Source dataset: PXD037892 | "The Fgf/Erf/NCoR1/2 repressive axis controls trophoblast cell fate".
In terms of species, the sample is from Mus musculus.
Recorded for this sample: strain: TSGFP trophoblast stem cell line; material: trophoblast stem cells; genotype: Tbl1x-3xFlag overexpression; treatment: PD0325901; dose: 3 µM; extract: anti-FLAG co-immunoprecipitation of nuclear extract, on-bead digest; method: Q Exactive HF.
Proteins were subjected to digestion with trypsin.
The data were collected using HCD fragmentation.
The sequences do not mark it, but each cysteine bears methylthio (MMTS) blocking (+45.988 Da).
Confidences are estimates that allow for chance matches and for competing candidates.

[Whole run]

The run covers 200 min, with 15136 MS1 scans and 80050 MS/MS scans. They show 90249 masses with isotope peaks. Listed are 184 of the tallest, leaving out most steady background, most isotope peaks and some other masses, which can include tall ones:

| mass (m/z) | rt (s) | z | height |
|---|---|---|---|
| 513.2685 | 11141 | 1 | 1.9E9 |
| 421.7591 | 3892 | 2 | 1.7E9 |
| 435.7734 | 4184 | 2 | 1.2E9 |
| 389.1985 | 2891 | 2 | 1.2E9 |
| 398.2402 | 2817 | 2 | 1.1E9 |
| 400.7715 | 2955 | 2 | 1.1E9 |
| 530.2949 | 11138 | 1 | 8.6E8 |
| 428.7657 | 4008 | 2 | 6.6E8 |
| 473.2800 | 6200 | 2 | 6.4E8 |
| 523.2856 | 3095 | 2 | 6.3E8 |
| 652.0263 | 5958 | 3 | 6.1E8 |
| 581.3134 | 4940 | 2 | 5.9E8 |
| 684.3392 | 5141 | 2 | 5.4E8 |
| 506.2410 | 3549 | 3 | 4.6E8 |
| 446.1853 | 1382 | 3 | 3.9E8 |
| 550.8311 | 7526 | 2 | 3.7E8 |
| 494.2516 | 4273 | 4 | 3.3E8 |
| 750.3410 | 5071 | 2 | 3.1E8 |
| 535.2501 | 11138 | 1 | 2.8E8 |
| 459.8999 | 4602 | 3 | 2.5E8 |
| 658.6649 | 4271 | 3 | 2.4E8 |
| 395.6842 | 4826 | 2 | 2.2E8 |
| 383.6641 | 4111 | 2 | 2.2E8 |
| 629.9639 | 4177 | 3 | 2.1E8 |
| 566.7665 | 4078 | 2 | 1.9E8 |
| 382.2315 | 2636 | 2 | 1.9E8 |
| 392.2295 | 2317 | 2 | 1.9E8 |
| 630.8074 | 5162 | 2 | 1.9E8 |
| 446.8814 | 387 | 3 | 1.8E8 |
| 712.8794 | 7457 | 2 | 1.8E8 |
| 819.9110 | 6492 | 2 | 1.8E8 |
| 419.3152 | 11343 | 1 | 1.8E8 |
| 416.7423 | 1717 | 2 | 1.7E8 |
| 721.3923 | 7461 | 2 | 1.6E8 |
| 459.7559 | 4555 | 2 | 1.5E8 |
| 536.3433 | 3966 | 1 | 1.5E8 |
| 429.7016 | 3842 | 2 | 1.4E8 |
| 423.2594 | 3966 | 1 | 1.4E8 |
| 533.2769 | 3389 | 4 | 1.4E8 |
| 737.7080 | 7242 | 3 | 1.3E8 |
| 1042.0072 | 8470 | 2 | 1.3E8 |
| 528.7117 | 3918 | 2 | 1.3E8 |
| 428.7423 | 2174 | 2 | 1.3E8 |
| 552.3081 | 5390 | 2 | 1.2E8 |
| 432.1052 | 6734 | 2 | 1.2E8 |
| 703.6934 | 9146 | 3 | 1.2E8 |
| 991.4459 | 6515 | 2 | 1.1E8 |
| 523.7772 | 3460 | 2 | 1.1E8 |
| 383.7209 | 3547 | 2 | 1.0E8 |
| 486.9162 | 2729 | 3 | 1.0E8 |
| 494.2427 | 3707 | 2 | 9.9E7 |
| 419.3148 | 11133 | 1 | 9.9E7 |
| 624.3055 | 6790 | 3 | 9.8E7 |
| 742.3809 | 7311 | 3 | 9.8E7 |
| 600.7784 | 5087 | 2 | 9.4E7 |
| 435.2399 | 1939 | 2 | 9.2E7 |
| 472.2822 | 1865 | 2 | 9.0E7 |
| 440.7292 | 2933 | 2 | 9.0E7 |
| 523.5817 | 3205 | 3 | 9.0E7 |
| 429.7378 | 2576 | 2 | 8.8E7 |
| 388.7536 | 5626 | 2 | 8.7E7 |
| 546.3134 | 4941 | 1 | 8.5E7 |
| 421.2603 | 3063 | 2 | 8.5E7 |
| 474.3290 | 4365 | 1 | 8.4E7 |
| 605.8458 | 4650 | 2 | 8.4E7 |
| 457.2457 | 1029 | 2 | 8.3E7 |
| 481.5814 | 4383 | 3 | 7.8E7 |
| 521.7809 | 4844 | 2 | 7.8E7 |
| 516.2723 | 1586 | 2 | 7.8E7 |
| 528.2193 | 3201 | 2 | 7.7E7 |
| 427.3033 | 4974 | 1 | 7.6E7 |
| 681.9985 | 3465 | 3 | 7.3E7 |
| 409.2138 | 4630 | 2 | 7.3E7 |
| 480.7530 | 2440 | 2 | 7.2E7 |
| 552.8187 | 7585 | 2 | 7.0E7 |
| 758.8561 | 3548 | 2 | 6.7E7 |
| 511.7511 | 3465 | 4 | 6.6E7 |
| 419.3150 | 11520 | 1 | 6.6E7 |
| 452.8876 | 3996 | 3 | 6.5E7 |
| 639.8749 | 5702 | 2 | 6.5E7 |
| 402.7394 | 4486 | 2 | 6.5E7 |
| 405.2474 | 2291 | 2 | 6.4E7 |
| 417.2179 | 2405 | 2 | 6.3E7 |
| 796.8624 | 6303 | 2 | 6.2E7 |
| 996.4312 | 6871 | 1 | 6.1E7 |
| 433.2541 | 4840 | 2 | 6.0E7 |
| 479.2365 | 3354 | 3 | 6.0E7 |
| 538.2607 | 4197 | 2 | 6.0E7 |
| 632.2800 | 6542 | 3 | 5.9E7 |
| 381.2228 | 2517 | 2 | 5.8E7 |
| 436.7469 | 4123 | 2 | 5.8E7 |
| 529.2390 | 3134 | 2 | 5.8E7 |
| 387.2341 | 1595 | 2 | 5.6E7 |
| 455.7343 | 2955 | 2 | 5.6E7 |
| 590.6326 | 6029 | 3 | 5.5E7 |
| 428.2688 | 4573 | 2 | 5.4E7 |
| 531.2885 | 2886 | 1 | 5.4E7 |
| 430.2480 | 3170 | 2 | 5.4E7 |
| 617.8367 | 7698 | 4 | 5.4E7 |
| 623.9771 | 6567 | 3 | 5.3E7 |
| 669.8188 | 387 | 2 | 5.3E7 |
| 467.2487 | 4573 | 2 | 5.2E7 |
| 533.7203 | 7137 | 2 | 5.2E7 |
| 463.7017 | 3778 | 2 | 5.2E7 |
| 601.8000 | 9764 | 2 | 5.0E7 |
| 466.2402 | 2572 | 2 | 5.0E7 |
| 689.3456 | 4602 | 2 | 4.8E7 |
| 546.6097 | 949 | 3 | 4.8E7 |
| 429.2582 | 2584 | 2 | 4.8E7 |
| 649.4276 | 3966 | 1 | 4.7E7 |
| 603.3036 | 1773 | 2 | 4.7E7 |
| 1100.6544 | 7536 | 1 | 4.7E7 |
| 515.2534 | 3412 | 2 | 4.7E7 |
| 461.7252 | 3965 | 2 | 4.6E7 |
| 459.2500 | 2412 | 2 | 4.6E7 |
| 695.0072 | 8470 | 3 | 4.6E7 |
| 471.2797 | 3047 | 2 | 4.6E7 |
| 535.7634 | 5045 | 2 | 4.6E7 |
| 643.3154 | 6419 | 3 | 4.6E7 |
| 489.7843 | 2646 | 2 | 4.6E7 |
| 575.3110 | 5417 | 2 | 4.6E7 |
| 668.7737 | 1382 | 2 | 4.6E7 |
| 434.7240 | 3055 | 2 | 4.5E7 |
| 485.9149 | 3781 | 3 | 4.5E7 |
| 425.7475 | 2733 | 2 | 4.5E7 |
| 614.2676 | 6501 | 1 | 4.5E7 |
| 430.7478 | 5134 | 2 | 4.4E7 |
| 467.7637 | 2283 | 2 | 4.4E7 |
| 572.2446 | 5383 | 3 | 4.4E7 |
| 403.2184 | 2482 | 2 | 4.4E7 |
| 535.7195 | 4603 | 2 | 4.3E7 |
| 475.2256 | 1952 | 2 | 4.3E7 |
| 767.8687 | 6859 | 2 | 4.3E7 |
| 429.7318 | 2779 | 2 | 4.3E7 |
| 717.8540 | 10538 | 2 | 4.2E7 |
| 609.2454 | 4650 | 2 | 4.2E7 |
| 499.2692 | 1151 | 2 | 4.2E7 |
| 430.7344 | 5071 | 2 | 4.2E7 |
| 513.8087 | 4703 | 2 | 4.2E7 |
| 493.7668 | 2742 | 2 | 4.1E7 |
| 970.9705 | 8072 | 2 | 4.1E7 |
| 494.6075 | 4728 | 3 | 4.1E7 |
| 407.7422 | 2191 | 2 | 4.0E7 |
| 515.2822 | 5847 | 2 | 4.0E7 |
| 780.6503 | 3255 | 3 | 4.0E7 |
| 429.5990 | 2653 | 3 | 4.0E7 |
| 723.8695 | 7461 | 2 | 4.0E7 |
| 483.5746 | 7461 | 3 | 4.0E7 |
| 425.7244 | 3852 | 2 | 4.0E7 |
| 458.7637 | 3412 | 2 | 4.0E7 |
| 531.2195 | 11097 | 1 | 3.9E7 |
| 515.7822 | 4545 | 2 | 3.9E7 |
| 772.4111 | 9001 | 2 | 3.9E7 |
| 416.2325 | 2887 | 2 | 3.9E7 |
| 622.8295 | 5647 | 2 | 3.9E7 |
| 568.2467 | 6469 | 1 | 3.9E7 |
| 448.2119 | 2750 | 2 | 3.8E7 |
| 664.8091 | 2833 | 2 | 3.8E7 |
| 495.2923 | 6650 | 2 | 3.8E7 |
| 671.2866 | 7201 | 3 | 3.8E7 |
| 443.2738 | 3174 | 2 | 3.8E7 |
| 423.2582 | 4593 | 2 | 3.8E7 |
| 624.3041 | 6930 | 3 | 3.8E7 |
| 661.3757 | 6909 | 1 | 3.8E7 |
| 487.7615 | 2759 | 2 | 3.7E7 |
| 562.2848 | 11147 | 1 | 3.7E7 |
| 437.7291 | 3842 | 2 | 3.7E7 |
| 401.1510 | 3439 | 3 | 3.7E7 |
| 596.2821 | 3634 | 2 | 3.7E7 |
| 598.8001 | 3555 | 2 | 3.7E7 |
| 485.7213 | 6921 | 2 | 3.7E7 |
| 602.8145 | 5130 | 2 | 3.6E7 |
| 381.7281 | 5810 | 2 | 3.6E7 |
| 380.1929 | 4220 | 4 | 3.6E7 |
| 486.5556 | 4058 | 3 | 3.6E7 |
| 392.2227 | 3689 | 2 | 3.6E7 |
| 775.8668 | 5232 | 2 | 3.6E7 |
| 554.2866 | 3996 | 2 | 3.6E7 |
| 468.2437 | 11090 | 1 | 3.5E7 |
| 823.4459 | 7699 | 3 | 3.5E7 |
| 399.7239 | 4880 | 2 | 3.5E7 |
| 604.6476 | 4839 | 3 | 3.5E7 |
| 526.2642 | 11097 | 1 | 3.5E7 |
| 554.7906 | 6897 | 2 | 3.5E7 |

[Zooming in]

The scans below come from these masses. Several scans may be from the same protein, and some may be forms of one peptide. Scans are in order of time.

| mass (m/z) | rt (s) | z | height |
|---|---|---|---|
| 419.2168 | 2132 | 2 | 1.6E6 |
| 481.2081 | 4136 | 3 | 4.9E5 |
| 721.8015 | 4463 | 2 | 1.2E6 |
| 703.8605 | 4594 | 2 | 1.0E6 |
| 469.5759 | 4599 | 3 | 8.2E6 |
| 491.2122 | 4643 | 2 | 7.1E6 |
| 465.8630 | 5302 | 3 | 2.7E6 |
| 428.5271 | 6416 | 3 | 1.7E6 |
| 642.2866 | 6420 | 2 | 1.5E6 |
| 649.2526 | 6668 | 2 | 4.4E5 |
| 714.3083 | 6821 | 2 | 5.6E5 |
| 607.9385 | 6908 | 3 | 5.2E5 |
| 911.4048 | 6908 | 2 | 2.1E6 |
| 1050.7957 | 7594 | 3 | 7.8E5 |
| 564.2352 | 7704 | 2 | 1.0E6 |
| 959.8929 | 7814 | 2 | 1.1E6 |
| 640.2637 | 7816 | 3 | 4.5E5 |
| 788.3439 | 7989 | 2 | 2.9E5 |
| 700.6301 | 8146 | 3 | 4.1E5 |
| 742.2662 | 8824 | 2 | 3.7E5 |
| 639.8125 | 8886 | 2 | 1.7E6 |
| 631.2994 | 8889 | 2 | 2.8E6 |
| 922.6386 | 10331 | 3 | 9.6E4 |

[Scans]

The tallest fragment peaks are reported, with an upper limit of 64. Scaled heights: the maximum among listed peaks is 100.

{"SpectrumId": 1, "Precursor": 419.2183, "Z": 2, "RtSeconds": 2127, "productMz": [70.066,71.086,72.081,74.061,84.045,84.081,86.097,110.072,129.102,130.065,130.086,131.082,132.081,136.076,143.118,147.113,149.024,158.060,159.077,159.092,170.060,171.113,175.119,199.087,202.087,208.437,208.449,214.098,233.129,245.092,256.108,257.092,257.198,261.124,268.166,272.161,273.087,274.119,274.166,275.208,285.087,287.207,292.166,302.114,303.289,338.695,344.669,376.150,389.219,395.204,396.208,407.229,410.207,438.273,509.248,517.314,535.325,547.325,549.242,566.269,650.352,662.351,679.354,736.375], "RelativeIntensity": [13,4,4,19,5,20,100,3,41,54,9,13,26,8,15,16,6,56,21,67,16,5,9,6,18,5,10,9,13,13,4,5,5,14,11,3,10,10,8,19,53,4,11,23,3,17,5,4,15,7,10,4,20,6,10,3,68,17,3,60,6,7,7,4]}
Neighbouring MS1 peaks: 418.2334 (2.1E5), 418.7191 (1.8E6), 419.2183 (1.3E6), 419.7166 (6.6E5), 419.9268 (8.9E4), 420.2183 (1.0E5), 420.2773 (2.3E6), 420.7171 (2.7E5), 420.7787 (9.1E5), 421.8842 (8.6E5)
Best candidate: TGIGNGYR - 0.90
Source protein: Plasminogen (Plg, P20918)
Matched peaks: 175.119 is y1 +R, 395.204 is y3 +GY, 509.248 is y4 +N, 566.269 is y5 +G, 679.354 is y6 +I, 736.375 is y7 +G, 159.077 is b2 +TG, 272.161 is b3 +I, 549.242 is y5-NH3, 74.061 is a1, 131.082 is a2, 410.207 is prec-H2O^2, 86.097 is imm. L/I, 136.076 is imm. Y

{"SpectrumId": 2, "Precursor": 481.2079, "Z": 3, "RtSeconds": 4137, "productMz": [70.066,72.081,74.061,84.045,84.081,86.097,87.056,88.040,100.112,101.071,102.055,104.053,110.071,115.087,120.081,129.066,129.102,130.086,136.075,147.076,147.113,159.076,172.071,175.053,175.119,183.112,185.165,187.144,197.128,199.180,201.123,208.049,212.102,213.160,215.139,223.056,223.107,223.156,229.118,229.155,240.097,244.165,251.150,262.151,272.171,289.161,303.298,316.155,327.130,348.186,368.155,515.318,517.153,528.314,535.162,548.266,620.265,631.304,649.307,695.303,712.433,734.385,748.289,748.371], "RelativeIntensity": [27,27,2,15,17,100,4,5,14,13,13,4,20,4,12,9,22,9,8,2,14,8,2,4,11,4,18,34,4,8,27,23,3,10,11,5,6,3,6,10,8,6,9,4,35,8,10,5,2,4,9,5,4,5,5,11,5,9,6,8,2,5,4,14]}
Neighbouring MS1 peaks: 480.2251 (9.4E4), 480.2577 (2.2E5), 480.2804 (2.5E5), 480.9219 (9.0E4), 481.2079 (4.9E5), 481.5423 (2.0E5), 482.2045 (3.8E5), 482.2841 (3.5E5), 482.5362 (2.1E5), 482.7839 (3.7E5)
Best candidate: EQQCVIM[Oxidation]AENSK - 0.90
Source protein: Plasminogen (Plg, P20918)
Matched peaks: 147.113 is y1 +K, 74.061 is y1^2, 348.186 is y3 +NS, 548.266 is y5 +AE, 695.303 is y6 +M[Oxidation], 535.162 is b4, 129.102 is y1-H2O, 130.086 is y1-NH3, 631.304 is y6-CH4SO, 240.097 is b2-H2O, 368.155 is b3-H2O, 517.153 is b4-H2O, 102.055 is a1, 72.081 is imm. V, 84.045 is imm. E-H2O, 84.081 is imm. K-NH3, 86.097 is imm. L/I, 87.056 is imm. N, 101.071 is imm. Q, 104.053 is imm. M

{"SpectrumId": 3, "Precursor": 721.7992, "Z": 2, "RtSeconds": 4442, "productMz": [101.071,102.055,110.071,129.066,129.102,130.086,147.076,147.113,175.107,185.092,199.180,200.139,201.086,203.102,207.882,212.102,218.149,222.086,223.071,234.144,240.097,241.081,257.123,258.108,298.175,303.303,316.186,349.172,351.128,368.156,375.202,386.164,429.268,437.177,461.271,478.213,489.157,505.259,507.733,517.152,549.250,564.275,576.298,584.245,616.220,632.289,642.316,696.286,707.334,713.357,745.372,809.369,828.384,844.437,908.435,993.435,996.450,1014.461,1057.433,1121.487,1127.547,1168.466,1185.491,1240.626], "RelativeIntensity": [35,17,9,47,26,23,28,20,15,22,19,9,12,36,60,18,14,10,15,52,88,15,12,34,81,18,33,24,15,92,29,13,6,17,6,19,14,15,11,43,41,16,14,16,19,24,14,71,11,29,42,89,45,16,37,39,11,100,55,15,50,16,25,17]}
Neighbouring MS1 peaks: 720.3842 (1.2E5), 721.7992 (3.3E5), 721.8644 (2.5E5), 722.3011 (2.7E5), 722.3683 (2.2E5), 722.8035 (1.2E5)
Relative to scan 2, this peptide measures about 0.98 Da heavier. Shared peaks include that scan's y1. Shifted by that mass: scan 2's y3 to 349.172, y5 to 549.250, y6 to 696.286.
Best candidate: EQQCVIM[Oxidation]AEN[Deamidated]SK - 0.99
Source protein: Plasminogen (Plg, P20918)
Matched peaks: 147.113 is y1 +K, 234.144 is y2 +S, 349.172 is y3 +N[Deamidated], 478.213 is y4 +E, 549.250 is y5 +A, 696.286 is y6 +M[Oxidation], 809.369 is y7 +I, 908.435 is y8 +V, 1057.433 is y9 +C, 1185.491 is y10 +Q, 258.108 is b2 +EQ, 386.164 is b3 +Q, 129.102 is y1-H2O, 130.086 is y1-NH3, 632.289 is y6-CH4SO, 745.372 is y7-CH4SO, 844.437 is y8-CH4SO, 993.435 is y9-CH4SO, 1121.487 is y10-CH4SO, 1168.466 is y10-NH3, 584.245 is y10-H2O^2, 240.097 is b2-H2O, 241.081 is b2-NH3, 368.156 is b3-H2O, 517.152 is b4-H2O, 616.220 is b5-H2O, 102.055 is a1, 201.086 is internal AE, 257.123 is internal QQ, 101.071 is imm. Q

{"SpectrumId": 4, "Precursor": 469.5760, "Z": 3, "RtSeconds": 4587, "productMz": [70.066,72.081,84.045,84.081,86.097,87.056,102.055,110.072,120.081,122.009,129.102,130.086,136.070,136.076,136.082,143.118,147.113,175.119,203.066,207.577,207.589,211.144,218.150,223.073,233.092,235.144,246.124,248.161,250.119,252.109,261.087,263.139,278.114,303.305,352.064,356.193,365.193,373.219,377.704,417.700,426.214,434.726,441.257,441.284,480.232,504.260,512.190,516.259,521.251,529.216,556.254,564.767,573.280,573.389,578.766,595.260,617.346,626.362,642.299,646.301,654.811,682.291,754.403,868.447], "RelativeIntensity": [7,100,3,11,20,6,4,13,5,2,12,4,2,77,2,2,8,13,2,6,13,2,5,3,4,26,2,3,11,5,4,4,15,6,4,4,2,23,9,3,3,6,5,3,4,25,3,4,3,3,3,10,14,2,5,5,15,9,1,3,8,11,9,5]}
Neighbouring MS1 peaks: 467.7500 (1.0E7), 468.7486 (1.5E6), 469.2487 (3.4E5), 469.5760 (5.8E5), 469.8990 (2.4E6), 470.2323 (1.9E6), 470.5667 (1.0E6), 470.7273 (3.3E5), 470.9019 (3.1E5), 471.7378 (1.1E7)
Best candidate: KQLAAGGVSDCLAK - 0.99
Source protein: Plasminogen (Plg, P20918)
Matched peaks: 147.113 is y1 +K, 218.150 is y2 +A, 480.232 is y4 +CL, 595.260 is y5 +D, 682.291 is y6 +S, 441.284 is b4, 626.362 is b7 +AGG, 129.102 is y1-H2O, 130.086 is y1-NH3, 120.081 is b2-H2O^2, 352.064 is internal SDC, 72.081 is imm. V, 84.045 is imm. Q-NH3, 84.081 is imm. K-NH3, 86.097 is imm. L/I

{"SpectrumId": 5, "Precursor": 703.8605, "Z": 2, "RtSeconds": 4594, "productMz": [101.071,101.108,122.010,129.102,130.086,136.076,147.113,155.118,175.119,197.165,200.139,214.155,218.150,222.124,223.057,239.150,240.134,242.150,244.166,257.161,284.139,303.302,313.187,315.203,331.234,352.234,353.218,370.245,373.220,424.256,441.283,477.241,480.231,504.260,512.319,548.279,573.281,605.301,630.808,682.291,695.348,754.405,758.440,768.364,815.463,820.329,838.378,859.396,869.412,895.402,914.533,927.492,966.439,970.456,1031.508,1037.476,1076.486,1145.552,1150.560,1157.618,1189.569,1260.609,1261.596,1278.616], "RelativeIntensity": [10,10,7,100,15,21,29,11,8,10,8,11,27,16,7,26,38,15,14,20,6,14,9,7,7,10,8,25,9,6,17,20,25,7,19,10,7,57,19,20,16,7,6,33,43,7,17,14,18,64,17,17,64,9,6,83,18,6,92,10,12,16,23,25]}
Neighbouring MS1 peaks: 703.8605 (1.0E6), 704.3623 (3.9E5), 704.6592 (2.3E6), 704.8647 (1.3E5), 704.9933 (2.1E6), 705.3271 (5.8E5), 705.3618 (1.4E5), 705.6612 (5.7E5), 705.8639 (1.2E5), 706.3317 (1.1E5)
The same neutral mass as scan 4, in a different charge state and at about the same time. The peaks in common include that scan's b4, y1, y2, y4 and y6.
Best candidate: KQLAAGGVSDCLAK - 0.99
Source protein: Plasminogen (Plg, P20918)
Matched peaks: 147.113 is y1 +K, 218.150 is y2 +A, 331.234 is y3 +L, 480.231 is y4 +C, 682.291 is y6 +SD, 838.378 is y8 +GV, 895.402 is y9 +G, 966.439 is y10 +A, 1037.476 is y11 +A, 1150.560 is y12 +L, 1278.616 is y13 +Q, 257.161 is b2 +KQ, 370.245 is b3 +L, 441.283 is b4 +A, 512.319 is b5 +A, 927.492 is b10, 1076.486 is b11 +C, 1189.569 is b12 +L, 1260.609 is b13 +A, 630.808 is b13^2, 129.102 is y1-H2O, 130.086 is y1-NH3, 200.139 is y2-H2O, 1261.596 is y13-NH3, 239.150 is b2-H2O, 240.134 is b2-NH3, 352.234 is b3-H2O, 353.218 is b3-NH3, 424.256 is b4-NH3, 101.108 is a1, 695.348 is prec-NH3^2, 214.155 is internal QL-CO, 242.150 is internal QL, 313.187 is internal QLA, 101.071 is imm. Q
Likely co-fragmented peptide: GSESSKPWPDATTYGAGSASR (3+, m/z 704.66): 175.119 is y1, 477.241 is y5, 548.279 is y6, 605.301 is y7, 768.364 is y8, 859.396 is b8, 869.412 is y9, 970.456 is y10

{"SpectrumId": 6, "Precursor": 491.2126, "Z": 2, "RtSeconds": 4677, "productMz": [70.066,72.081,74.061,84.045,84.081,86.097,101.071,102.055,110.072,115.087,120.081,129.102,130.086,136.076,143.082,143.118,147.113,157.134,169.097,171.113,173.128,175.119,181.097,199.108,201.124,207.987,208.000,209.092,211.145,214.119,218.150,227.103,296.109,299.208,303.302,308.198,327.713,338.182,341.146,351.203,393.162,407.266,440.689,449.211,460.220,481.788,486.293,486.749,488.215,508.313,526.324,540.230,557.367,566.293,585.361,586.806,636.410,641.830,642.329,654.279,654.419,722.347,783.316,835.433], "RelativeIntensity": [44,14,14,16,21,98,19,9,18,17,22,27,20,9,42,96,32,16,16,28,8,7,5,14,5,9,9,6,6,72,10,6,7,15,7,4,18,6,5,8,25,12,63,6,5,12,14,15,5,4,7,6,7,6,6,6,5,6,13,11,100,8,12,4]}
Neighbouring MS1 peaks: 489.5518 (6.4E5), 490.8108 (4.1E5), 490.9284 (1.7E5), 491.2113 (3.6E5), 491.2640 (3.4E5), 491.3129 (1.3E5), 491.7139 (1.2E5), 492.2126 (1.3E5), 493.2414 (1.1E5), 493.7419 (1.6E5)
Best candidate: TPENFPCK - 0.99
Source protein: Plasminogen (Plg, P20918)
Matched peaks: 147.113 is y1 +K, 296.109 is y2 +C, 393.162 is y3 +P, 540.230 is y4 +F, 654.279 is y5 +N, 783.316 is y6 +E, 440.689 is y7^2 +P, 199.108 is b2 +TP, 129.102 is y1-H2O, 130.086 is y1-NH3, 181.097 is b2-H2O, 74.061 is a1, 171.113 is a2, 341.146 is internal PEN, 488.215 is internal PENF, 70.066 is imm. P, 84.045 is imm. E-H2O, 84.081 is imm. K-NH3, 102.055 is imm. E, 120.081 is imm. F

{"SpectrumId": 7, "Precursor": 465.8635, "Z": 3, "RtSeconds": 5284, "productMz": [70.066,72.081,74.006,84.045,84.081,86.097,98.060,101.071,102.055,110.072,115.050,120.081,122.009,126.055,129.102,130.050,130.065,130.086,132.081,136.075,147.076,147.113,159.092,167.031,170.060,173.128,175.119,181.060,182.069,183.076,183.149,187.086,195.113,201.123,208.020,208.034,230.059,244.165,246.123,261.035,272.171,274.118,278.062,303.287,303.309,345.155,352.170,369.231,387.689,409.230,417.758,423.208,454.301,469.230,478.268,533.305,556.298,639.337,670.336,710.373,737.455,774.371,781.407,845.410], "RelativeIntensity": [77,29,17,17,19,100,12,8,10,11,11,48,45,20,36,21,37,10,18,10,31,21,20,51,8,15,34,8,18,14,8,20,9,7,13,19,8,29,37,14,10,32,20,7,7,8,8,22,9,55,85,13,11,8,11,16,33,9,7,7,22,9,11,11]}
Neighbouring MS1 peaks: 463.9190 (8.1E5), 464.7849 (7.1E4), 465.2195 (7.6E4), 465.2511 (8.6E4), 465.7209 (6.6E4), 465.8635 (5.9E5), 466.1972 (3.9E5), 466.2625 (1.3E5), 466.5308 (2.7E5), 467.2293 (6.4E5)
Best candidate: CQSWAAM[Oxidation]FPHR - 0.99
Source protein: Plasminogen (Plg, P20918)
Matched peaks: 175.119 is y1 +R, 409.230 is y3 +PH, 556.298 is y4 +F, 352.170 is y5^2 +M[Oxidation], 774.371 is y6 +A, 387.689 is y6^2, 845.410 is y7 +A, 423.208 is y7^2, 278.062 is b2 +CQ, 639.337 is y5-CH4SO, 710.373 is y6-CH4SO, 781.407 is y7-CH4SO, 261.035 is b2-NH3, 122.009 is a1, 345.155 is internal SWA, 70.066 is imm. P, 84.045 is imm. Q-NH3, 101.071 is imm. Q, 110.072 is imm. H, 120.081 is imm. F, 159.092 is imm. W

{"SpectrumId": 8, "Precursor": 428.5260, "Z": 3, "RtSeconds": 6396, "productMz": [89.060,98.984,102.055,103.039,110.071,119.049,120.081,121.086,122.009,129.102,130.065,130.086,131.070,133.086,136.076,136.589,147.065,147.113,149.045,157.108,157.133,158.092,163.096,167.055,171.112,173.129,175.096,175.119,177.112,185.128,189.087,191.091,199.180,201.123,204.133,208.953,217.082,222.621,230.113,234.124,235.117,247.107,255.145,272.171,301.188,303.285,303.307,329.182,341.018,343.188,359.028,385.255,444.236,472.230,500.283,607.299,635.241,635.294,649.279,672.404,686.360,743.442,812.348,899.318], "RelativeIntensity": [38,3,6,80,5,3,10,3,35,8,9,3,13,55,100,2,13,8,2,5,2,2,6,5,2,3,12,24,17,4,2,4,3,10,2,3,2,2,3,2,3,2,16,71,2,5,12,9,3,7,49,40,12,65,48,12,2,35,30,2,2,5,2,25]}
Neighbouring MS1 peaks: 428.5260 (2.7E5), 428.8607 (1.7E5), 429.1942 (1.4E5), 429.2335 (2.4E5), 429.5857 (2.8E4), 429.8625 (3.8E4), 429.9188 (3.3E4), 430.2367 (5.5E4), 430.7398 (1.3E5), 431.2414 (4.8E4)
Best candidate: RWEYCDIPR - 0.99
Source protein: Plasminogen (Plg, P20918)
Matched peaks: 175.119 is y1 +R, 272.171 is y2 +P, 136.589 is y2^2, 385.255 is y3 +I, 500.283 is y4 +D, 649.279 is y5 +C, 812.348 is y6 +Y, 343.188 is b2 +RW, 472.230 is b3 +E, 635.294 is b4 +Y, 899.318 is b6 +CD, 157.108 is y1-H2O, 158.092 is y1-NH3, 255.145 is y2-NH3, 444.236 is a3, 607.299 is a4, 102.055 is imm. E, 136.076 is imm. Y

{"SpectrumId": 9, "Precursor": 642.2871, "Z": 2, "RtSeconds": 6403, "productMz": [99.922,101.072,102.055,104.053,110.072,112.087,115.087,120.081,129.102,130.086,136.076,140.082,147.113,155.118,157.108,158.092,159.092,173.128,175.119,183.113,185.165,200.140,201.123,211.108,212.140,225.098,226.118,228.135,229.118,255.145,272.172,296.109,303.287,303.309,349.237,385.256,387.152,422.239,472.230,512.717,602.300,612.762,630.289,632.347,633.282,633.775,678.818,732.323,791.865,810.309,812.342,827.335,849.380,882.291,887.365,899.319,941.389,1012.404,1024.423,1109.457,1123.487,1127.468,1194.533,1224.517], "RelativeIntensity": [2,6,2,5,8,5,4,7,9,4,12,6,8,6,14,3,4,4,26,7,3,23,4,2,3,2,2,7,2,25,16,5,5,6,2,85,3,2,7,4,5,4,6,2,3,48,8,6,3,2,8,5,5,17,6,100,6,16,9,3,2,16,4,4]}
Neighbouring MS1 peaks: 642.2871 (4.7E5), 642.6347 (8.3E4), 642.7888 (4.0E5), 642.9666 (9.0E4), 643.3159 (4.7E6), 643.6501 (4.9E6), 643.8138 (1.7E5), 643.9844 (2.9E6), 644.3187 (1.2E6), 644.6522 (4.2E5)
Same neutral mass as scan 8, at another charge and at about the same time. Recurring here: that scan's b3, b6, y1, y2, y3 and y6.
Best candidate: RWEYCDIPR - 0.99
Source protein: Plasminogen (Plg, P20918)
Matched peaks: 175.119 is y1 +R, 272.172 is y2 +P, 385.256 is y3 +I, 812.342 is y6 +YCD, 941.389 is y7 +E, 1127.468 is y8 +W, 472.230 is b3 +RWE, 899.319 is b6 +YCD, 1012.404 is b7 +I, 1109.457 is b8 +P, 157.108 is y1-H2O, 158.092 is y1-NH3, 255.145 is y2-NH3, 882.291 is b6-NH3, 633.282 is prec-H2O^2, 633.775 is prec-NH3^2, 201.123 is internal DI-CO, 229.118 is internal DI, 102.055 is imm. E, 112.087 is imm. R-NH3, 136.076 is imm. Y, 159.092 is imm. W
Likely co-fragmented peptide: NLDSTTVAVHGEEIYCK (3+, m/z 642.29): 147.113 is y1, 228.135 is b2, 296.109 is y2, 887.365 is y7, 1024.423 is y8, 1123.487 is y9, 1194.533 is y10

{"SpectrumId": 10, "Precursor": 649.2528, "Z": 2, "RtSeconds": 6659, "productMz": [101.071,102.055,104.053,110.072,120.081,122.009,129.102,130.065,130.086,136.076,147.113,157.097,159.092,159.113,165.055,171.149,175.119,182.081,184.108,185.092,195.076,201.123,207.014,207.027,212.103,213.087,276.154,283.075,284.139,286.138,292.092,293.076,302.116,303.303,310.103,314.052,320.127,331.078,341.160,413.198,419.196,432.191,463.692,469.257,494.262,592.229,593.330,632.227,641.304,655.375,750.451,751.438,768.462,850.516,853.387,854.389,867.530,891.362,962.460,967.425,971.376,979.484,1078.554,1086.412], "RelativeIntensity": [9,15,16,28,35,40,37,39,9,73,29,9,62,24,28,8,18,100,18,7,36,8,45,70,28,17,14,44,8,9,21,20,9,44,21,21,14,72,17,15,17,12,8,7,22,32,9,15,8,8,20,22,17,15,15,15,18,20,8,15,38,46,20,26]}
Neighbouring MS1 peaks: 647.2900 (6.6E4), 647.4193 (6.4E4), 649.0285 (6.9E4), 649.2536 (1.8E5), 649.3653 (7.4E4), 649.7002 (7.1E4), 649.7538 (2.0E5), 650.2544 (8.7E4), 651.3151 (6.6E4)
Best candidate: NPDGDKGPWCY - 0.99
Source protein: Plasminogen (Plg, P20918)
Matched peaks: 182.081 is y1 +Y, 331.078 is y2 +C, 971.376 is y8, 1086.412 is y9 +D, 592.229 is y10^2 +P, 212.103 is b2 +NP, 967.425 is b9, 195.076 is b2-NH3, 310.103 is b3-NH3, 184.108 is a2, 341.160 is internal GPW, 469.257 is internal KGPW, 136.076 is imm. Y, 159.092 is imm. W

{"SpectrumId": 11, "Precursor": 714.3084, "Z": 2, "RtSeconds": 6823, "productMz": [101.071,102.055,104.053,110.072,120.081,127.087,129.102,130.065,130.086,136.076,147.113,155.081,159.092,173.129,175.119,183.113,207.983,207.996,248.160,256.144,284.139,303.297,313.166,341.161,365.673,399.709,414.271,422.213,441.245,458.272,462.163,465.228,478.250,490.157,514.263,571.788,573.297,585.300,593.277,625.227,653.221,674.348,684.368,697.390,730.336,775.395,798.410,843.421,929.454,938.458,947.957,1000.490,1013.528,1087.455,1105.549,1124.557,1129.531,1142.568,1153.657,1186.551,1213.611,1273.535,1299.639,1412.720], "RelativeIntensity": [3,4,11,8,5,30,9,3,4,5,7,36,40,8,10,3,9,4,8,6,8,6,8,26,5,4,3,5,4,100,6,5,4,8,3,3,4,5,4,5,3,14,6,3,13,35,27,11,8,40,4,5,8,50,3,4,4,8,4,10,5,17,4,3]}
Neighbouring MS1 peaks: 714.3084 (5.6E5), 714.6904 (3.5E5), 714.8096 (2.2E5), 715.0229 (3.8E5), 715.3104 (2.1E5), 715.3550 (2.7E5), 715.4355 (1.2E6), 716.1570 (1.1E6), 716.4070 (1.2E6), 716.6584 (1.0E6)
Best candidate: GPWCYTTDPSVR - 0.99
Source protein: Plasminogen (Plg, P20918)
Matched peaks: 175.119 is y1 +R, 458.272 is y4 +PSV, 573.297 is y5 +D, 674.348 is y6 +T, 775.395 is y7 +T, 938.458 is y8 +Y, 1087.455 is y9 +C, 1273.535 is y10 +W, 155.081 is b2 +GP, 341.161 is b3 +W, 490.157 is b4 +C, 653.221 is b5 +Y, 441.245 is y4-NH3, 127.087 is a2, 313.166 is a3, 462.163 is a4, 625.227 is a5, 256.144 is internal PW-CO, 284.139 is internal PW, 136.076 is imm. Y, 159.092 is imm. W
Likely co-fragmented peptide: ERVEAVNMAEGIIHDTETK (3+, m/z 714.69): 147.113 is y1, 248.160 is y2, 478.250 is y4, 514.263 is b4, 585.300 is b5, 593.277 is y5, 684.368 is b6, 730.336 is y6, 798.410 is b7, 843.421 is y7, 929.454 is b8, 1000.490 is b9, 1013.528 is y9, 1129.531 is b10, 1142.568 is y10, 1186.551 is b11, 1213.611 is y11, 1299.639 is b12, 1412.720 is b13

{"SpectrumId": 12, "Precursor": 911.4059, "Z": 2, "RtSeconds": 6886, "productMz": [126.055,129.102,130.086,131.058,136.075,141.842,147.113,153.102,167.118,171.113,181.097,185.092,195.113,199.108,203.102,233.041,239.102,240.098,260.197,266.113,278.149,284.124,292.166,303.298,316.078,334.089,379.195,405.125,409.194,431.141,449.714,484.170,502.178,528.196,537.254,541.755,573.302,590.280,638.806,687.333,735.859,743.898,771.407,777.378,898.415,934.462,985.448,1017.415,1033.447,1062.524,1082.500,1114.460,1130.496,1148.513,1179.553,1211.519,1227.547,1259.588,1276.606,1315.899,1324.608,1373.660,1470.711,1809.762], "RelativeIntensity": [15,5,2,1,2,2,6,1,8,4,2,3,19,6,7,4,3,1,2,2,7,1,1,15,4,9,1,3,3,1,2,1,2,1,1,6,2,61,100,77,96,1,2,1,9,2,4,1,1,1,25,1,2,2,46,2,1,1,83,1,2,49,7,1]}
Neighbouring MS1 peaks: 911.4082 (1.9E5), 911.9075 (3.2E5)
Best candidate: CTTPPPPPSPTYQCLK - 0.99
Source protein: Plasminogen (Plg, P20918)
Matched peaks: 147.113 is y1 +K, 260.197 is y2 +L, 409.194 is y3 +C, 537.254 is y4 +Q, 898.415 is y7 +PTY, 985.448 is y8 +S, 1082.500 is y9 +P, 541.755 is y9^2, 1179.553 is y10 +P, 590.280 is y10^2, 1276.606 is y11 +P, 638.806 is y11^2, 1373.660 is y12 +P, 687.333 is y12^2, 1470.711 is y13 +P, 735.859 is y13^2, 129.102 is y1-H2O, 130.086 is y1-NH3, 1259.588 is y11-NH3, 777.378 is y14-H2O^2, 233.041 is b2-H2O, 334.089 is b3-H2O, 431.141 is b4-H2O, 528.196 is b5-H2O, 167.118 is internal PP-CO, 171.113 is internal TP-CO, 181.097 is internal TP-H2O, 185.092 is internal PS, 195.113 is internal PP, 199.108 is internal TP, 203.102 is internal TT, 292.166 is internal PPP, 379.195 is internal PPPS, 573.302 is internal PPPPPS, 136.075 is imm. Y

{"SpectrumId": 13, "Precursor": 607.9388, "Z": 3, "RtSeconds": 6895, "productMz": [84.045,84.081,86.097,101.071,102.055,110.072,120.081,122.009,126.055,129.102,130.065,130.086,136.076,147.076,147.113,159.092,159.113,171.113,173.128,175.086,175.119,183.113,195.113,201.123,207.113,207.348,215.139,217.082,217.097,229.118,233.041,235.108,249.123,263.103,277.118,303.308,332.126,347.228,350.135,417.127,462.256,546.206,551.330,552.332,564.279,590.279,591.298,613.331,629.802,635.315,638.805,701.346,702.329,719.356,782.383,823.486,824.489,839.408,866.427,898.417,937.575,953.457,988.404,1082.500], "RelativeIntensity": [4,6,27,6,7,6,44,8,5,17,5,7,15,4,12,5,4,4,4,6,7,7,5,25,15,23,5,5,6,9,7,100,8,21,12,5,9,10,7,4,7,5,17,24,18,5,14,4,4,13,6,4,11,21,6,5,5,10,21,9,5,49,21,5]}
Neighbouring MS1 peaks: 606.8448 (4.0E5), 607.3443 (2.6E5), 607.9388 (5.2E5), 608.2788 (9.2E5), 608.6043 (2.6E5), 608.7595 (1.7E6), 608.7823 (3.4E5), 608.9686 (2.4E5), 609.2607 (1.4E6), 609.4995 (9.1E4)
Same neutral mass as scan 12, in a different charge state and at about the same time. Recurring here: that scan's y1, y7, y9, y10^2 and y11^2.
Best candidate: CTTPPPPPSPTYQCLK - 0.90
Source protein: Plasminogen (Plg, P20918)
Matched peaks: 147.113 is y1 +K, 898.417 is y7, 1082.500 is y9 +PS, 590.279 is y10^2 +P, 638.805 is y11^2 +P, 546.206 is b5, 129.102 is y1-H2O, 130.086 is y1-NH3, 629.802 is y11-H2O^2, 233.041 is b2-H2O, 122.009 is a1, 84.045 is imm. Q-NH3, 84.081 is imm. K-NH3, 86.097 is imm. L/I, 101.071 is imm. Q, 136.076 is imm. Y
Likely co-fragmented peptide: DFSFQEDSLK (2+, m/z 608.28): 263.103 is b2, 347.228 is y3, 350.135 is b3, 462.256 is y4, 591.298 is y5, 719.356 is y6, 866.427 is y7, 953.457 is y8

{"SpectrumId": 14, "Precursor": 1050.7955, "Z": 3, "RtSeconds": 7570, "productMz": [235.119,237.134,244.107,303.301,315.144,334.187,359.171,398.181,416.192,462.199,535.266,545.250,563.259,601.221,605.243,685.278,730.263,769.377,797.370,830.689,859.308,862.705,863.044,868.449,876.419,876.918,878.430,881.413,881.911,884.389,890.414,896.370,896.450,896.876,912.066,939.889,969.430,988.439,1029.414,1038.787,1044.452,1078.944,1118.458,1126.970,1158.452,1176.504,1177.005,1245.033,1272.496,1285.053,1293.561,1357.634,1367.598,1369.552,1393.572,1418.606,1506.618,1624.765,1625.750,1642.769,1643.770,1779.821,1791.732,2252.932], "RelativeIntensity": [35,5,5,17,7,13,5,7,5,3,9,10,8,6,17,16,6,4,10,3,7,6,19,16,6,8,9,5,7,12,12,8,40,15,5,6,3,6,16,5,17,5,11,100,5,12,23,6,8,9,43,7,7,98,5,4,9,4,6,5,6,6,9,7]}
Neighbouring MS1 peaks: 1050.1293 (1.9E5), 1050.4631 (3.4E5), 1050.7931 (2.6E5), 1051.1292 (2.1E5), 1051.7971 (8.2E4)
Best candidate: WGATFPHVPNYSPSTHPNEGLEENYCR at M+2 - 0.99
Source protein: Plasminogen (Plg, P20918)
Matched peaks: 601.221 is y4, 730.263 is y5 +E, 859.308 is y6 +E, 1029.414 is y8 +GL, 1158.452 is y9 +E, 1272.496 is y10 +N, 1369.552 is y11 +P, 685.278 is y11^2, 1506.618 is y12 +H, 1791.732 is y15 +PST, 896.370 is y15^2, 939.889 is y16^2 +S, 2252.932 is y19 +PNY, 1126.970 is y19^2, 1176.504 is y20^2 +V, 1245.033 is y21^2 +H, 1293.561 is y22^2 +P, 244.107 is b2 +WG, 315.144 is b3 +A, 416.192 is b4 +T, 563.259 is b5 +F, 797.370 is b7 +PH, 1357.634 is b12, 1642.769 is b15 +PST, 1779.821 is b16 +H, 890.414 is b16^2, 1118.458 is y19-NH3^2, 1285.053 is y22-NH3^2, 398.181 is b4-H2O, 545.250 is b5-H2O, 878.430 is b8-H2O, 1624.765 is b15-H2O, 1625.750 is b15-NH3, 881.413 is b16-H2O^2, 535.266 is a5, 769.377 is a7, 1044.452 is prec-NH3^3, 235.119 is internal PH, 237.134 is internal HV, 334.187 is internal PHV, 462.199 is internal PNYS, 881.911 is b16-H2O^2 13C, 896.876 is y15^2 13C, 1177.005 is y20^2 13C, 1643.770 is b15 13C

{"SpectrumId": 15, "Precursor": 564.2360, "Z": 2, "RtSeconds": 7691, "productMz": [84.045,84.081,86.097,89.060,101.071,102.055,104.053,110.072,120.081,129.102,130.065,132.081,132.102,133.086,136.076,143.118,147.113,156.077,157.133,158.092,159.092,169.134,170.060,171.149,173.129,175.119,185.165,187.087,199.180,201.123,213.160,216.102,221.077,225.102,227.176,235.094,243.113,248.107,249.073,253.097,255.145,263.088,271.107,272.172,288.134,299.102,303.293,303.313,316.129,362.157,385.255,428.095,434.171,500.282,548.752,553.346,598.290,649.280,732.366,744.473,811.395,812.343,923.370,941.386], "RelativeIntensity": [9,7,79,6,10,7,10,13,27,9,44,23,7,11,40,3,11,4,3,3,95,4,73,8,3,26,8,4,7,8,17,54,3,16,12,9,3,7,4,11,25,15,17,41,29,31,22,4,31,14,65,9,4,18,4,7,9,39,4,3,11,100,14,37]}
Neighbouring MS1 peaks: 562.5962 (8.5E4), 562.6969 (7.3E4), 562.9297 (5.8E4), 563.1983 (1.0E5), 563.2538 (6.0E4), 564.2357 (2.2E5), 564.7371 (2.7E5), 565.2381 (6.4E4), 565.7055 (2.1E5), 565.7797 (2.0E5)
Against scan 8, the neutral mass is about 156.10 Da lighter. The peaks in common include scan 8's y1, y2, y3, y4, y5 and y6. Shifted by that mass: that scan's b3 to 316.129 (b2 here).
Best candidate: WEYCDIPR - 0.99
Source protein: Plasminogen (Plg, P20918)
Matched peaks: 175.119 is y1 +R, 272.172 is y2 +P, 385.255 is y3 +I, 500.282 is y4 +D, 649.280 is y5 +C, 812.343 is y6 +Y, 941.386 is y7 +E, 316.129 is b2 +WE, 158.092 is y1-NH3, 255.145 is y2-NH3, 923.370 is y7-H2O, 288.134 is a2, 428.095 is internal YCD, 84.045 is imm. E-H2O, 86.097 is imm. L/I, 102.055 is imm. E, 136.076 is imm. Y, 159.092 is imm. W

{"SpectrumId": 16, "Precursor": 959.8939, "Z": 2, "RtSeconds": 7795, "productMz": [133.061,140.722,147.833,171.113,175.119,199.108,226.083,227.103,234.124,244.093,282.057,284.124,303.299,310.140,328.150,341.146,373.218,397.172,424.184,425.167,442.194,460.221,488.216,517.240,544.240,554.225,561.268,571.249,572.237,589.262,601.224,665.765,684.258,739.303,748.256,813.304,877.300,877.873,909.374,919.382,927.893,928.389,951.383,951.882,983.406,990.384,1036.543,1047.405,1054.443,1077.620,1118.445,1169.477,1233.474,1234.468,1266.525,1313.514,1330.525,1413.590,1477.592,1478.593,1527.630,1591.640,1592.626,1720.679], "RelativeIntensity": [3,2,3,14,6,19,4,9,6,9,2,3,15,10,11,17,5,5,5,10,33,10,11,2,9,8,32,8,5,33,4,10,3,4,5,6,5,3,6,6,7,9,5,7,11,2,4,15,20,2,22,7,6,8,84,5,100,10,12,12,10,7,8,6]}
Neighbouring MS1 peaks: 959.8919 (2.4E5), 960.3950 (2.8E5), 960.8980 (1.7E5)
Best candidate: TPENFPDAGLEM[Oxidation]NYCR - 0.99
Source protein: Plasminogen (Plg, P20918)
Matched peaks: 175.119 is y1 +R, 601.224 is y4 +NYC, 748.256 is y5 +M[Oxidation], 877.300 is y6 +E, 990.384 is y7 +L, 1047.405 is y8 +G, 1118.445 is y9 +A, 1233.474 is y10 +D, 1330.525 is y11 +P, 665.765 is y11^2, 1477.592 is y12 +F, 739.303 is y12^2, 1591.640 is y13 +N, 1720.679 is y14 +E, 909.374 is y15^2 +P, 199.108 is b2 +TP, 328.150 is b3 +E, 442.194 is b4 +N, 589.262 is b5 +F, 684.258 is y5-CH4SO, 813.304 is y6-CH4SO, 983.406 is y8-CH4SO, 1054.443 is y9-CH4SO, 1169.477 is y10-CH4SO, 1266.525 is y11-CH4SO, 1413.590 is y12-CH4SO, 1527.630 is y13-CH4SO, 310.140 is b3-H2O, 424.184 is b4-H2O, 425.167 is b4-NH3, 571.249 is b5-H2O, 572.237 is b5-NH3, 171.113 is a2, 561.268 is a5, 927.893 is prec-CH4SO^2, 951.383 is prec-NH3^2, 226.083 is internal EN-H2O, 227.103 is internal PE, 244.093 is internal EN, 284.124 is internal PDA, 341.146 is internal PEN, 488.216 is internal PENF, 928.389 is prec-CH4SO^2 13C, 951.882 is prec-NH3^2 13C, 1234.468 is y10 13C, 1478.593 is y12 13C

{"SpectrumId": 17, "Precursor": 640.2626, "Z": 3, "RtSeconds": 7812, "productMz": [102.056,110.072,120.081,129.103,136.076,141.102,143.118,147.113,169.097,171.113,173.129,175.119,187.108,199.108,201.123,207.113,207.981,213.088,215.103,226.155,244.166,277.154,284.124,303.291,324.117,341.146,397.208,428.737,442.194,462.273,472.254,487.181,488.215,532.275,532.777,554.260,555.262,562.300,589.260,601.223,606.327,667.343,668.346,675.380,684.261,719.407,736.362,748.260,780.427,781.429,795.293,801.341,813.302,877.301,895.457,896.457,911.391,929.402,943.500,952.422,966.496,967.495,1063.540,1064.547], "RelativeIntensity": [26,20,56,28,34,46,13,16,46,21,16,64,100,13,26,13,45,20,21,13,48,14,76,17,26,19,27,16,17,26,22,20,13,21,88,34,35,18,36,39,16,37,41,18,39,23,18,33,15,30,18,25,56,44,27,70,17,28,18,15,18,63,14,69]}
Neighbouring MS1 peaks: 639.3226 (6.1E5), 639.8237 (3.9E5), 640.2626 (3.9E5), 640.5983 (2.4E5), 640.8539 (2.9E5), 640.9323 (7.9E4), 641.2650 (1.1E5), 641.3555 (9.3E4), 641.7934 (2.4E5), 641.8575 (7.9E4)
The same neutral mass as scan 16, at another charge and at about the same time. Shared peaks include that scan's b2, b4, b5, y1, y4, y5 and y6.
Best candidate: TPENFPDAGLEM[Oxidation]NYCR - 0.99
Source protein: Plasminogen (Plg, P20918)
Matched peaks: 175.119 is y1 +R, 324.117 is y2 +C, 487.181 is y3 +Y, 601.223 is y4 +N, 748.260 is y5 +M[Oxidation], 877.301 is y6 +E, 199.108 is b2 +TP, 442.194 is b4 +EN, 589.260 is b5 +F, 801.341 is b7 +PD, 929.402 is b9 +AG, 684.261 is y5-CH4SO, 813.302 is y6-CH4SO, 911.391 is b9-H2O, 171.113 is a2, 284.124 is internal PDA, 341.146 is internal PEN, 488.215 is internal PENF, 102.056 is imm. E, 120.081 is imm. F, 136.076 is imm. Y

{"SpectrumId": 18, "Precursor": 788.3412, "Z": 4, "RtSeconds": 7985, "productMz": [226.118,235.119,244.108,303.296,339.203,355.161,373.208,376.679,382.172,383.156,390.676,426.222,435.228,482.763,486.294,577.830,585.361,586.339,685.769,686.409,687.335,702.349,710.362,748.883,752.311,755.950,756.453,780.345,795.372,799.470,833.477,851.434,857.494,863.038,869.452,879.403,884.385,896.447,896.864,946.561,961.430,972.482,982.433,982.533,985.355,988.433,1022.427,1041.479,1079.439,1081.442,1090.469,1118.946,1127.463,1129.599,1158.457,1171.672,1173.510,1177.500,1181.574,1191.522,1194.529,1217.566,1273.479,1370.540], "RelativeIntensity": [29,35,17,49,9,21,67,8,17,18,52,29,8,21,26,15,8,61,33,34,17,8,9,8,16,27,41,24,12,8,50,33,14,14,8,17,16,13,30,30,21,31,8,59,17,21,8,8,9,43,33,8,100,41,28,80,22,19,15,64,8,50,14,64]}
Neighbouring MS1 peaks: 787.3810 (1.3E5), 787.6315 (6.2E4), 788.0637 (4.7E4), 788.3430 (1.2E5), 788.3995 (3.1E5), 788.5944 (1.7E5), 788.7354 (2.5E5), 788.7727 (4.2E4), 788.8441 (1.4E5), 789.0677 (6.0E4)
Best candidate: WGATFPHVPNYSPSTHPN[Deamidated]EGLEENYCR at M+1 - 0.45; or other - 0.55
Source protein: Plasminogen (Plg, P20918), if the peptide is right
Matched peaks: 1158.457 is y9, 1273.479 is y10 +N[Deamidated], 1370.540 is y11 +P, 685.769 is y11^2, 896.864 is y15^2, 1127.463 is y19^2, 863.038 is y22^3 +PHV, 988.433 is y26^3, 244.108 is b2 +WG, 896.447 is b8, 1118.946 is y19-NH3^2

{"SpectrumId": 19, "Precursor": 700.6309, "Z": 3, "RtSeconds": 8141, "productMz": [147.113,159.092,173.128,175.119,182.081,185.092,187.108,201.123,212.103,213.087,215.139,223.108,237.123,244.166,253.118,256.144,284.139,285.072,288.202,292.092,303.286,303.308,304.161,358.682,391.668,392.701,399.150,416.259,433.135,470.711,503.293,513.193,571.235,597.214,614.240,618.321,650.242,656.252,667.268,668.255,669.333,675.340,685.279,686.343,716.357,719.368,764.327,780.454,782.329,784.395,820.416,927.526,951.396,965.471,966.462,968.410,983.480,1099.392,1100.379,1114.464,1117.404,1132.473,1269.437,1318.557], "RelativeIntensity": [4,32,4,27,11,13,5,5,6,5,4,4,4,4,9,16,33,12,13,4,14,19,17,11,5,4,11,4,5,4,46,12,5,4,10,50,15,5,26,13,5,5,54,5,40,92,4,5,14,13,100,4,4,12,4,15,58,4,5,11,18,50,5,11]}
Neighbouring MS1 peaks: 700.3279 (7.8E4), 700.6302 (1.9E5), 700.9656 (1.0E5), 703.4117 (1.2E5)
Best candidate: NPDGETAPWCYTTDSQLR - 0.98
Source protein: Plasminogen (Plg, P20918)
Matched peaks: 175.119 is y1 +R, 288.202 is y2 +L, 416.259 is y3 +Q, 503.293 is y4 +S, 618.321 is y5 +D, 719.368 is y6 +T, 820.416 is y7 +T, 983.480 is y8 +Y, 1132.473 is y9 +C, 1318.557 is y10 +W, 212.103 is b2 +NP, 513.193 is b5 +DGE, 614.240 is b6 +T, 685.279 is b7 +A, 782.329 is b8 +P, 968.410 is b9 +W, 1117.404 is b10 +C, 965.471 is y8-H2O, 966.462 is y8-NH3, 1114.464 is y9-H2O, 597.214 is b6-NH3, 667.268 is b7-H2O, 668.255 is b7-NH3, 764.327 is b8-H2O, 1099.392 is b10-H2O, 1100.379 is b10-NH3, 185.092 is internal PD-CO, 213.087 is internal PD, 256.144 is internal PW-CO, 284.139 is internal PW, 399.150 is internal PDGE, 433.135 is internal PWC, 571.235 is internal PDGETA, 159.092 is imm. W

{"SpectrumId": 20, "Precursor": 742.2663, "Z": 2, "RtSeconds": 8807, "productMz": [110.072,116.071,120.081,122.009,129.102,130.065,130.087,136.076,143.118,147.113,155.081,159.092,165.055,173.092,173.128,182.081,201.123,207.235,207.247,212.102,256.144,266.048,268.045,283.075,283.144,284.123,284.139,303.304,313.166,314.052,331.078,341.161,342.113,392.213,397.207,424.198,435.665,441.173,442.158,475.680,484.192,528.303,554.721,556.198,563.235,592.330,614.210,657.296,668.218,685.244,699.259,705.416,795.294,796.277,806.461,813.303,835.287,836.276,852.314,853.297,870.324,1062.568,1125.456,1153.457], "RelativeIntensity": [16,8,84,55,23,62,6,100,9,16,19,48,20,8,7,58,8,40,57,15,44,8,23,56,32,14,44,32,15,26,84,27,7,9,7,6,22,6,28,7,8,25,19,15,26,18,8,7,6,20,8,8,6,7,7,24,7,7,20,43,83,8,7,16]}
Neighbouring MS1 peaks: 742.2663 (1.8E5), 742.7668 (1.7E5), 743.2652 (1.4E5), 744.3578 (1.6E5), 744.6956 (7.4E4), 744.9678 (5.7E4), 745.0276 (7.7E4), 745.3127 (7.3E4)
Best candidate: NPDNDEQGPWCY - 0.99
Source protein: Plasminogen (Plg, P20918)
Matched peaks: 182.081 is y1 +Y, 331.078 is y2 +C, 614.210 is y4 +PW, 212.102 is b2 +NP, 441.173 is b4 +DN, 556.198 is b5 +D, 685.244 is b6 +E, 813.303 is b7 +Q, 870.324 is b8 +G, 1153.457 is b10 +PW, 668.218 is b6-NH3, 795.294 is b7-H2O, 796.277 is b7-NH3, 852.314 is b8-H2O, 853.297 is b8-NH3, 1125.456 is a10, 341.161 is internal GPW, 442.158 is internal PDND, 699.259 is internal PDNDEQ, 136.076 is imm. Y, 159.092 is imm. W

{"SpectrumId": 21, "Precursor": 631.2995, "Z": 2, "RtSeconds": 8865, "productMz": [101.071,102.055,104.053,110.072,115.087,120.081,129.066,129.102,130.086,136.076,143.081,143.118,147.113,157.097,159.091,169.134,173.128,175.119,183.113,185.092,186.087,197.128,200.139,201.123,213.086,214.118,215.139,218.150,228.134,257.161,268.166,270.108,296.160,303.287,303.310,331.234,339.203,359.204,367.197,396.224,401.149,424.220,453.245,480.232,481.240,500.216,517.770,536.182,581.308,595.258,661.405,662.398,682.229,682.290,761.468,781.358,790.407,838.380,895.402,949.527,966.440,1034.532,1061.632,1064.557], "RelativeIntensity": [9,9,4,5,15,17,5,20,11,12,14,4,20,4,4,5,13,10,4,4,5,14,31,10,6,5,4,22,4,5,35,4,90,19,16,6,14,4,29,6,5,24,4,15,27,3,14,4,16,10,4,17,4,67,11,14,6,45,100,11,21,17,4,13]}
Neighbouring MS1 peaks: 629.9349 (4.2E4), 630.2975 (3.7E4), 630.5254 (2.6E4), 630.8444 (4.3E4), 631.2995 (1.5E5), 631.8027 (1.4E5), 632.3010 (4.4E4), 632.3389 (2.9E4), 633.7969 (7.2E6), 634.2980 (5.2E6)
Against scan 4, the neutral mass is about 145.12 Da lighter. Shared peaks include scan 4's y1, y2, y4, y5 and y6. Shifted by that mass: scan 4's b4 to 296.160 (b3 here), b7 to 481.240 (b6 here).
Best candidate: [Gln->pyro-Glu]-QLAAGGVSDCLAK - 0.99
Source protein: Plasminogen (Plg, P20918)
Matched peaks: 147.113 is y1 +K, 218.150 is y2 +A, 331.234 is y3 +L, 480.232 is y4 +C, 595.258 is y5 +D, 682.290 is y6 +S, 781.358 is y7 +V, 838.380 is y8 +G, 895.402 is y9 +G, 966.440 is y10 +A, 296.160 is b3 +[Gln->pyro-Glu]-QLA, 367.197 is b4 +A, 424.220 is b5 +G, 481.240 is b6 +G, 129.102 is y1-H2O, 130.086 is y1-NH3, 200.139 is y2-H2O, 201.123 is y2-NH3, 197.128 is a2, 268.166 is a3, 339.203 is a4, 396.224 is a5, 453.245 is a6, 115.087 is internal AA-CO, 129.066 is internal AG, 143.081 is internal AA, 157.097 is internal GV, 186.087 is internal AGG, 214.118 is internal GGV, 101.071 is imm. Q

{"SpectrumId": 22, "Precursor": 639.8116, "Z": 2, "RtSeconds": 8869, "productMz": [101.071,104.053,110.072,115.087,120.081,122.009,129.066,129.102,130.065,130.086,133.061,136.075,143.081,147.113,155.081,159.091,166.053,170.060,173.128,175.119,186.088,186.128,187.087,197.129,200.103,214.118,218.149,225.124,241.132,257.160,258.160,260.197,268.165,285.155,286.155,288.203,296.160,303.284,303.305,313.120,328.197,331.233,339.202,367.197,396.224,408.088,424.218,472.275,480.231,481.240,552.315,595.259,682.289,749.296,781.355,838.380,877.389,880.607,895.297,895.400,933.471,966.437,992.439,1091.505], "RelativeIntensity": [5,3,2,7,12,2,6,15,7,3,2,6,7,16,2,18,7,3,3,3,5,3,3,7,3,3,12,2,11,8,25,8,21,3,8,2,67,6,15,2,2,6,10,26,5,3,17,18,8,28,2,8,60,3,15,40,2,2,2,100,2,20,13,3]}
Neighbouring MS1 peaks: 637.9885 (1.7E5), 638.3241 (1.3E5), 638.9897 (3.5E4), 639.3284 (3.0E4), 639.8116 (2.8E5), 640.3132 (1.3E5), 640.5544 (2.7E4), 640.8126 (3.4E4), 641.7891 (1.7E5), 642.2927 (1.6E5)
Relative to scan 21, this peptide measures about 17.02 Da heavier. Recurring here: that scan's y3, y4, y5, y6, y7, y8, y9 and y10.
Best candidate: QLAAGGVSDCLAK - 0.99
Source protein: Plasminogen (Plg, P20918)
Matched peaks: 147.113 is y1 +K, 218.149 is y2 +A, 331.233 is y3 +L, 480.231 is y4 +C, 595.259 is y5 +D, 682.289 is y6 +S, 781.355 is y7 +V, 838.380 is y8 +G, 895.400 is y9 +G, 966.437 is y10 +A, 129.102 is y1-H2O, 130.086 is y1-NH3, 877.389 is y9-H2O, 225.124 is b2-NH3, 296.160 is b3-NH3, 367.197 is b4-NH3, 424.218 is b5-NH3, 481.240 is b6-NH3, 101.071 is a1, 115.087 is internal AA-CO, 129.066 is internal AG, 143.081 is internal AA, 186.088 is internal AGG, 200.103 is internal AAG, 214.118 is internal GGV, 285.155 is internal AGGV

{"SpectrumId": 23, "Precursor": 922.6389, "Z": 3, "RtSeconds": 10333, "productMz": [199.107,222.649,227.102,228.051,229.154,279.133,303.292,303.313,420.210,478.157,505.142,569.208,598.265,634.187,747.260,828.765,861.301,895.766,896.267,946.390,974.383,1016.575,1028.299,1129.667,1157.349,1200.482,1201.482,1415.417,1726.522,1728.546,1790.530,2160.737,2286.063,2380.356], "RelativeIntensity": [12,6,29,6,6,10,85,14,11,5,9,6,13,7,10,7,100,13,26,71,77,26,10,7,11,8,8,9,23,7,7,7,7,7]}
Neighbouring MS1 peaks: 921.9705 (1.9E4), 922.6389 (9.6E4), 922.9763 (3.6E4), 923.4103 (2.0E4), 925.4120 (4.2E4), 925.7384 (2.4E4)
Best candidate: RYDYCNIPECEEECM[Oxidation]YCSGEK at M+2 - 0.99
Source protein: Plasminogen (Plg, P20918)
Matched peaks: 420.210 is y4, 569.208 is y5 +C, 1028.299 is y8 +CM[Oxidation]Y, 1157.349 is y9 +E, 1415.417 is y11 +EE, 1790.530 is y14 +PEC, 895.766 is y14^2, 598.265 is b4, 747.260 is b5 +C, 861.301 is b6 +N, 974.383 is b7 +I, 1200.482 is b9 +PE, 1726.522 is y14-CH4SO, 946.390 is a7, 199.107 is internal PE-CO, 227.102 is internal PE, 505.142 is internal PECE, 634.187 is internal PECEE, 896.267 is y14^2 13C, 1201.482 is b9 13C

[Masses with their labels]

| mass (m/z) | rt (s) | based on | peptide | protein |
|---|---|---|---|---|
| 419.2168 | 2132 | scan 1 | TGIGNGYR | Plg |
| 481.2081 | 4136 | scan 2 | EQQCVIM[Oxidation]AENSK | Plg |
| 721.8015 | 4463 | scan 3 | EQQCVIM[Oxidation]AEN[Deamidated]SK | Plg |
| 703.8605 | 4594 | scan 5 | KQLAAGGVSDCLAK | Plg |
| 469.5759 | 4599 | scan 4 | KQLAAGGVSDCLAK | Plg |
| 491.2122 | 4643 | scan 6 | TPENFPCK | Plg |
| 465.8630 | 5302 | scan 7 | CQSWAAM[Oxidation]FPHR | Plg |
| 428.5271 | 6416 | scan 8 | RWEYCDIPR | Plg |
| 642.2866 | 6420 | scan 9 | RWEYCDIPR | Plg |
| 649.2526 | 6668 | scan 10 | NPDGDKGPWCY | Plg |
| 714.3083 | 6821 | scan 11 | GPWCYTTDPSVR | Plg |
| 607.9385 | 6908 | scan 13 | CTTPPPPPSPTYQCLK | Plg |
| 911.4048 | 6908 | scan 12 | CTTPPPPPSPTYQCLK | Plg |
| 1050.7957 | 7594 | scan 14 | WGATFPHVPNYSPSTHPNEGLEENYCR at M+2 | Plg |
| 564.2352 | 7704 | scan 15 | WEYCDIPR | Plg |
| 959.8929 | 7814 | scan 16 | TPENFPDAGLEM[Oxidation]NYCR | Plg |
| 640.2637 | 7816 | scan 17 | TPENFPDAGLEM[Oxidation]NYCR | Plg |
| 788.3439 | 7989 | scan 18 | WGATFPHVPNYSPSTHPN[Deamidated]EGLEENYCR at M+1 (only a guess) | Plg, if the peptide is right |
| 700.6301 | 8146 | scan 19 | NPDGETAPWCYTTDSQLR | Plg |
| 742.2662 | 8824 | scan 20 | NPDNDEQGPWCY | Plg |
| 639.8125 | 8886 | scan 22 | QLAAGGVSDCLAK | Plg |
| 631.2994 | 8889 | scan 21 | [Gln->pyro-Glu]-QLAAGGVSDCLAK | Plg |
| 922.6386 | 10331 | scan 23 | RYDYCNIPECEEECM[Oxidation]YCSGEK at M+2 | Plg |

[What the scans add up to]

- Scans 1, 2, 3, 4, 5, 6, 7, 8, 9, 10, 11, 12, 13, 14, 15, 16, 17, 19, 20, 21, 22 and 23: 16 peptides of Plasminogen (Plg, P20918). These scans cover residues 39-52, 70-81, 105-112, 127-165, 172-192, 253-277, 310-317, 326-343, 398-408 and 412-445 of its 812 residues. Scan 18 may belong here too.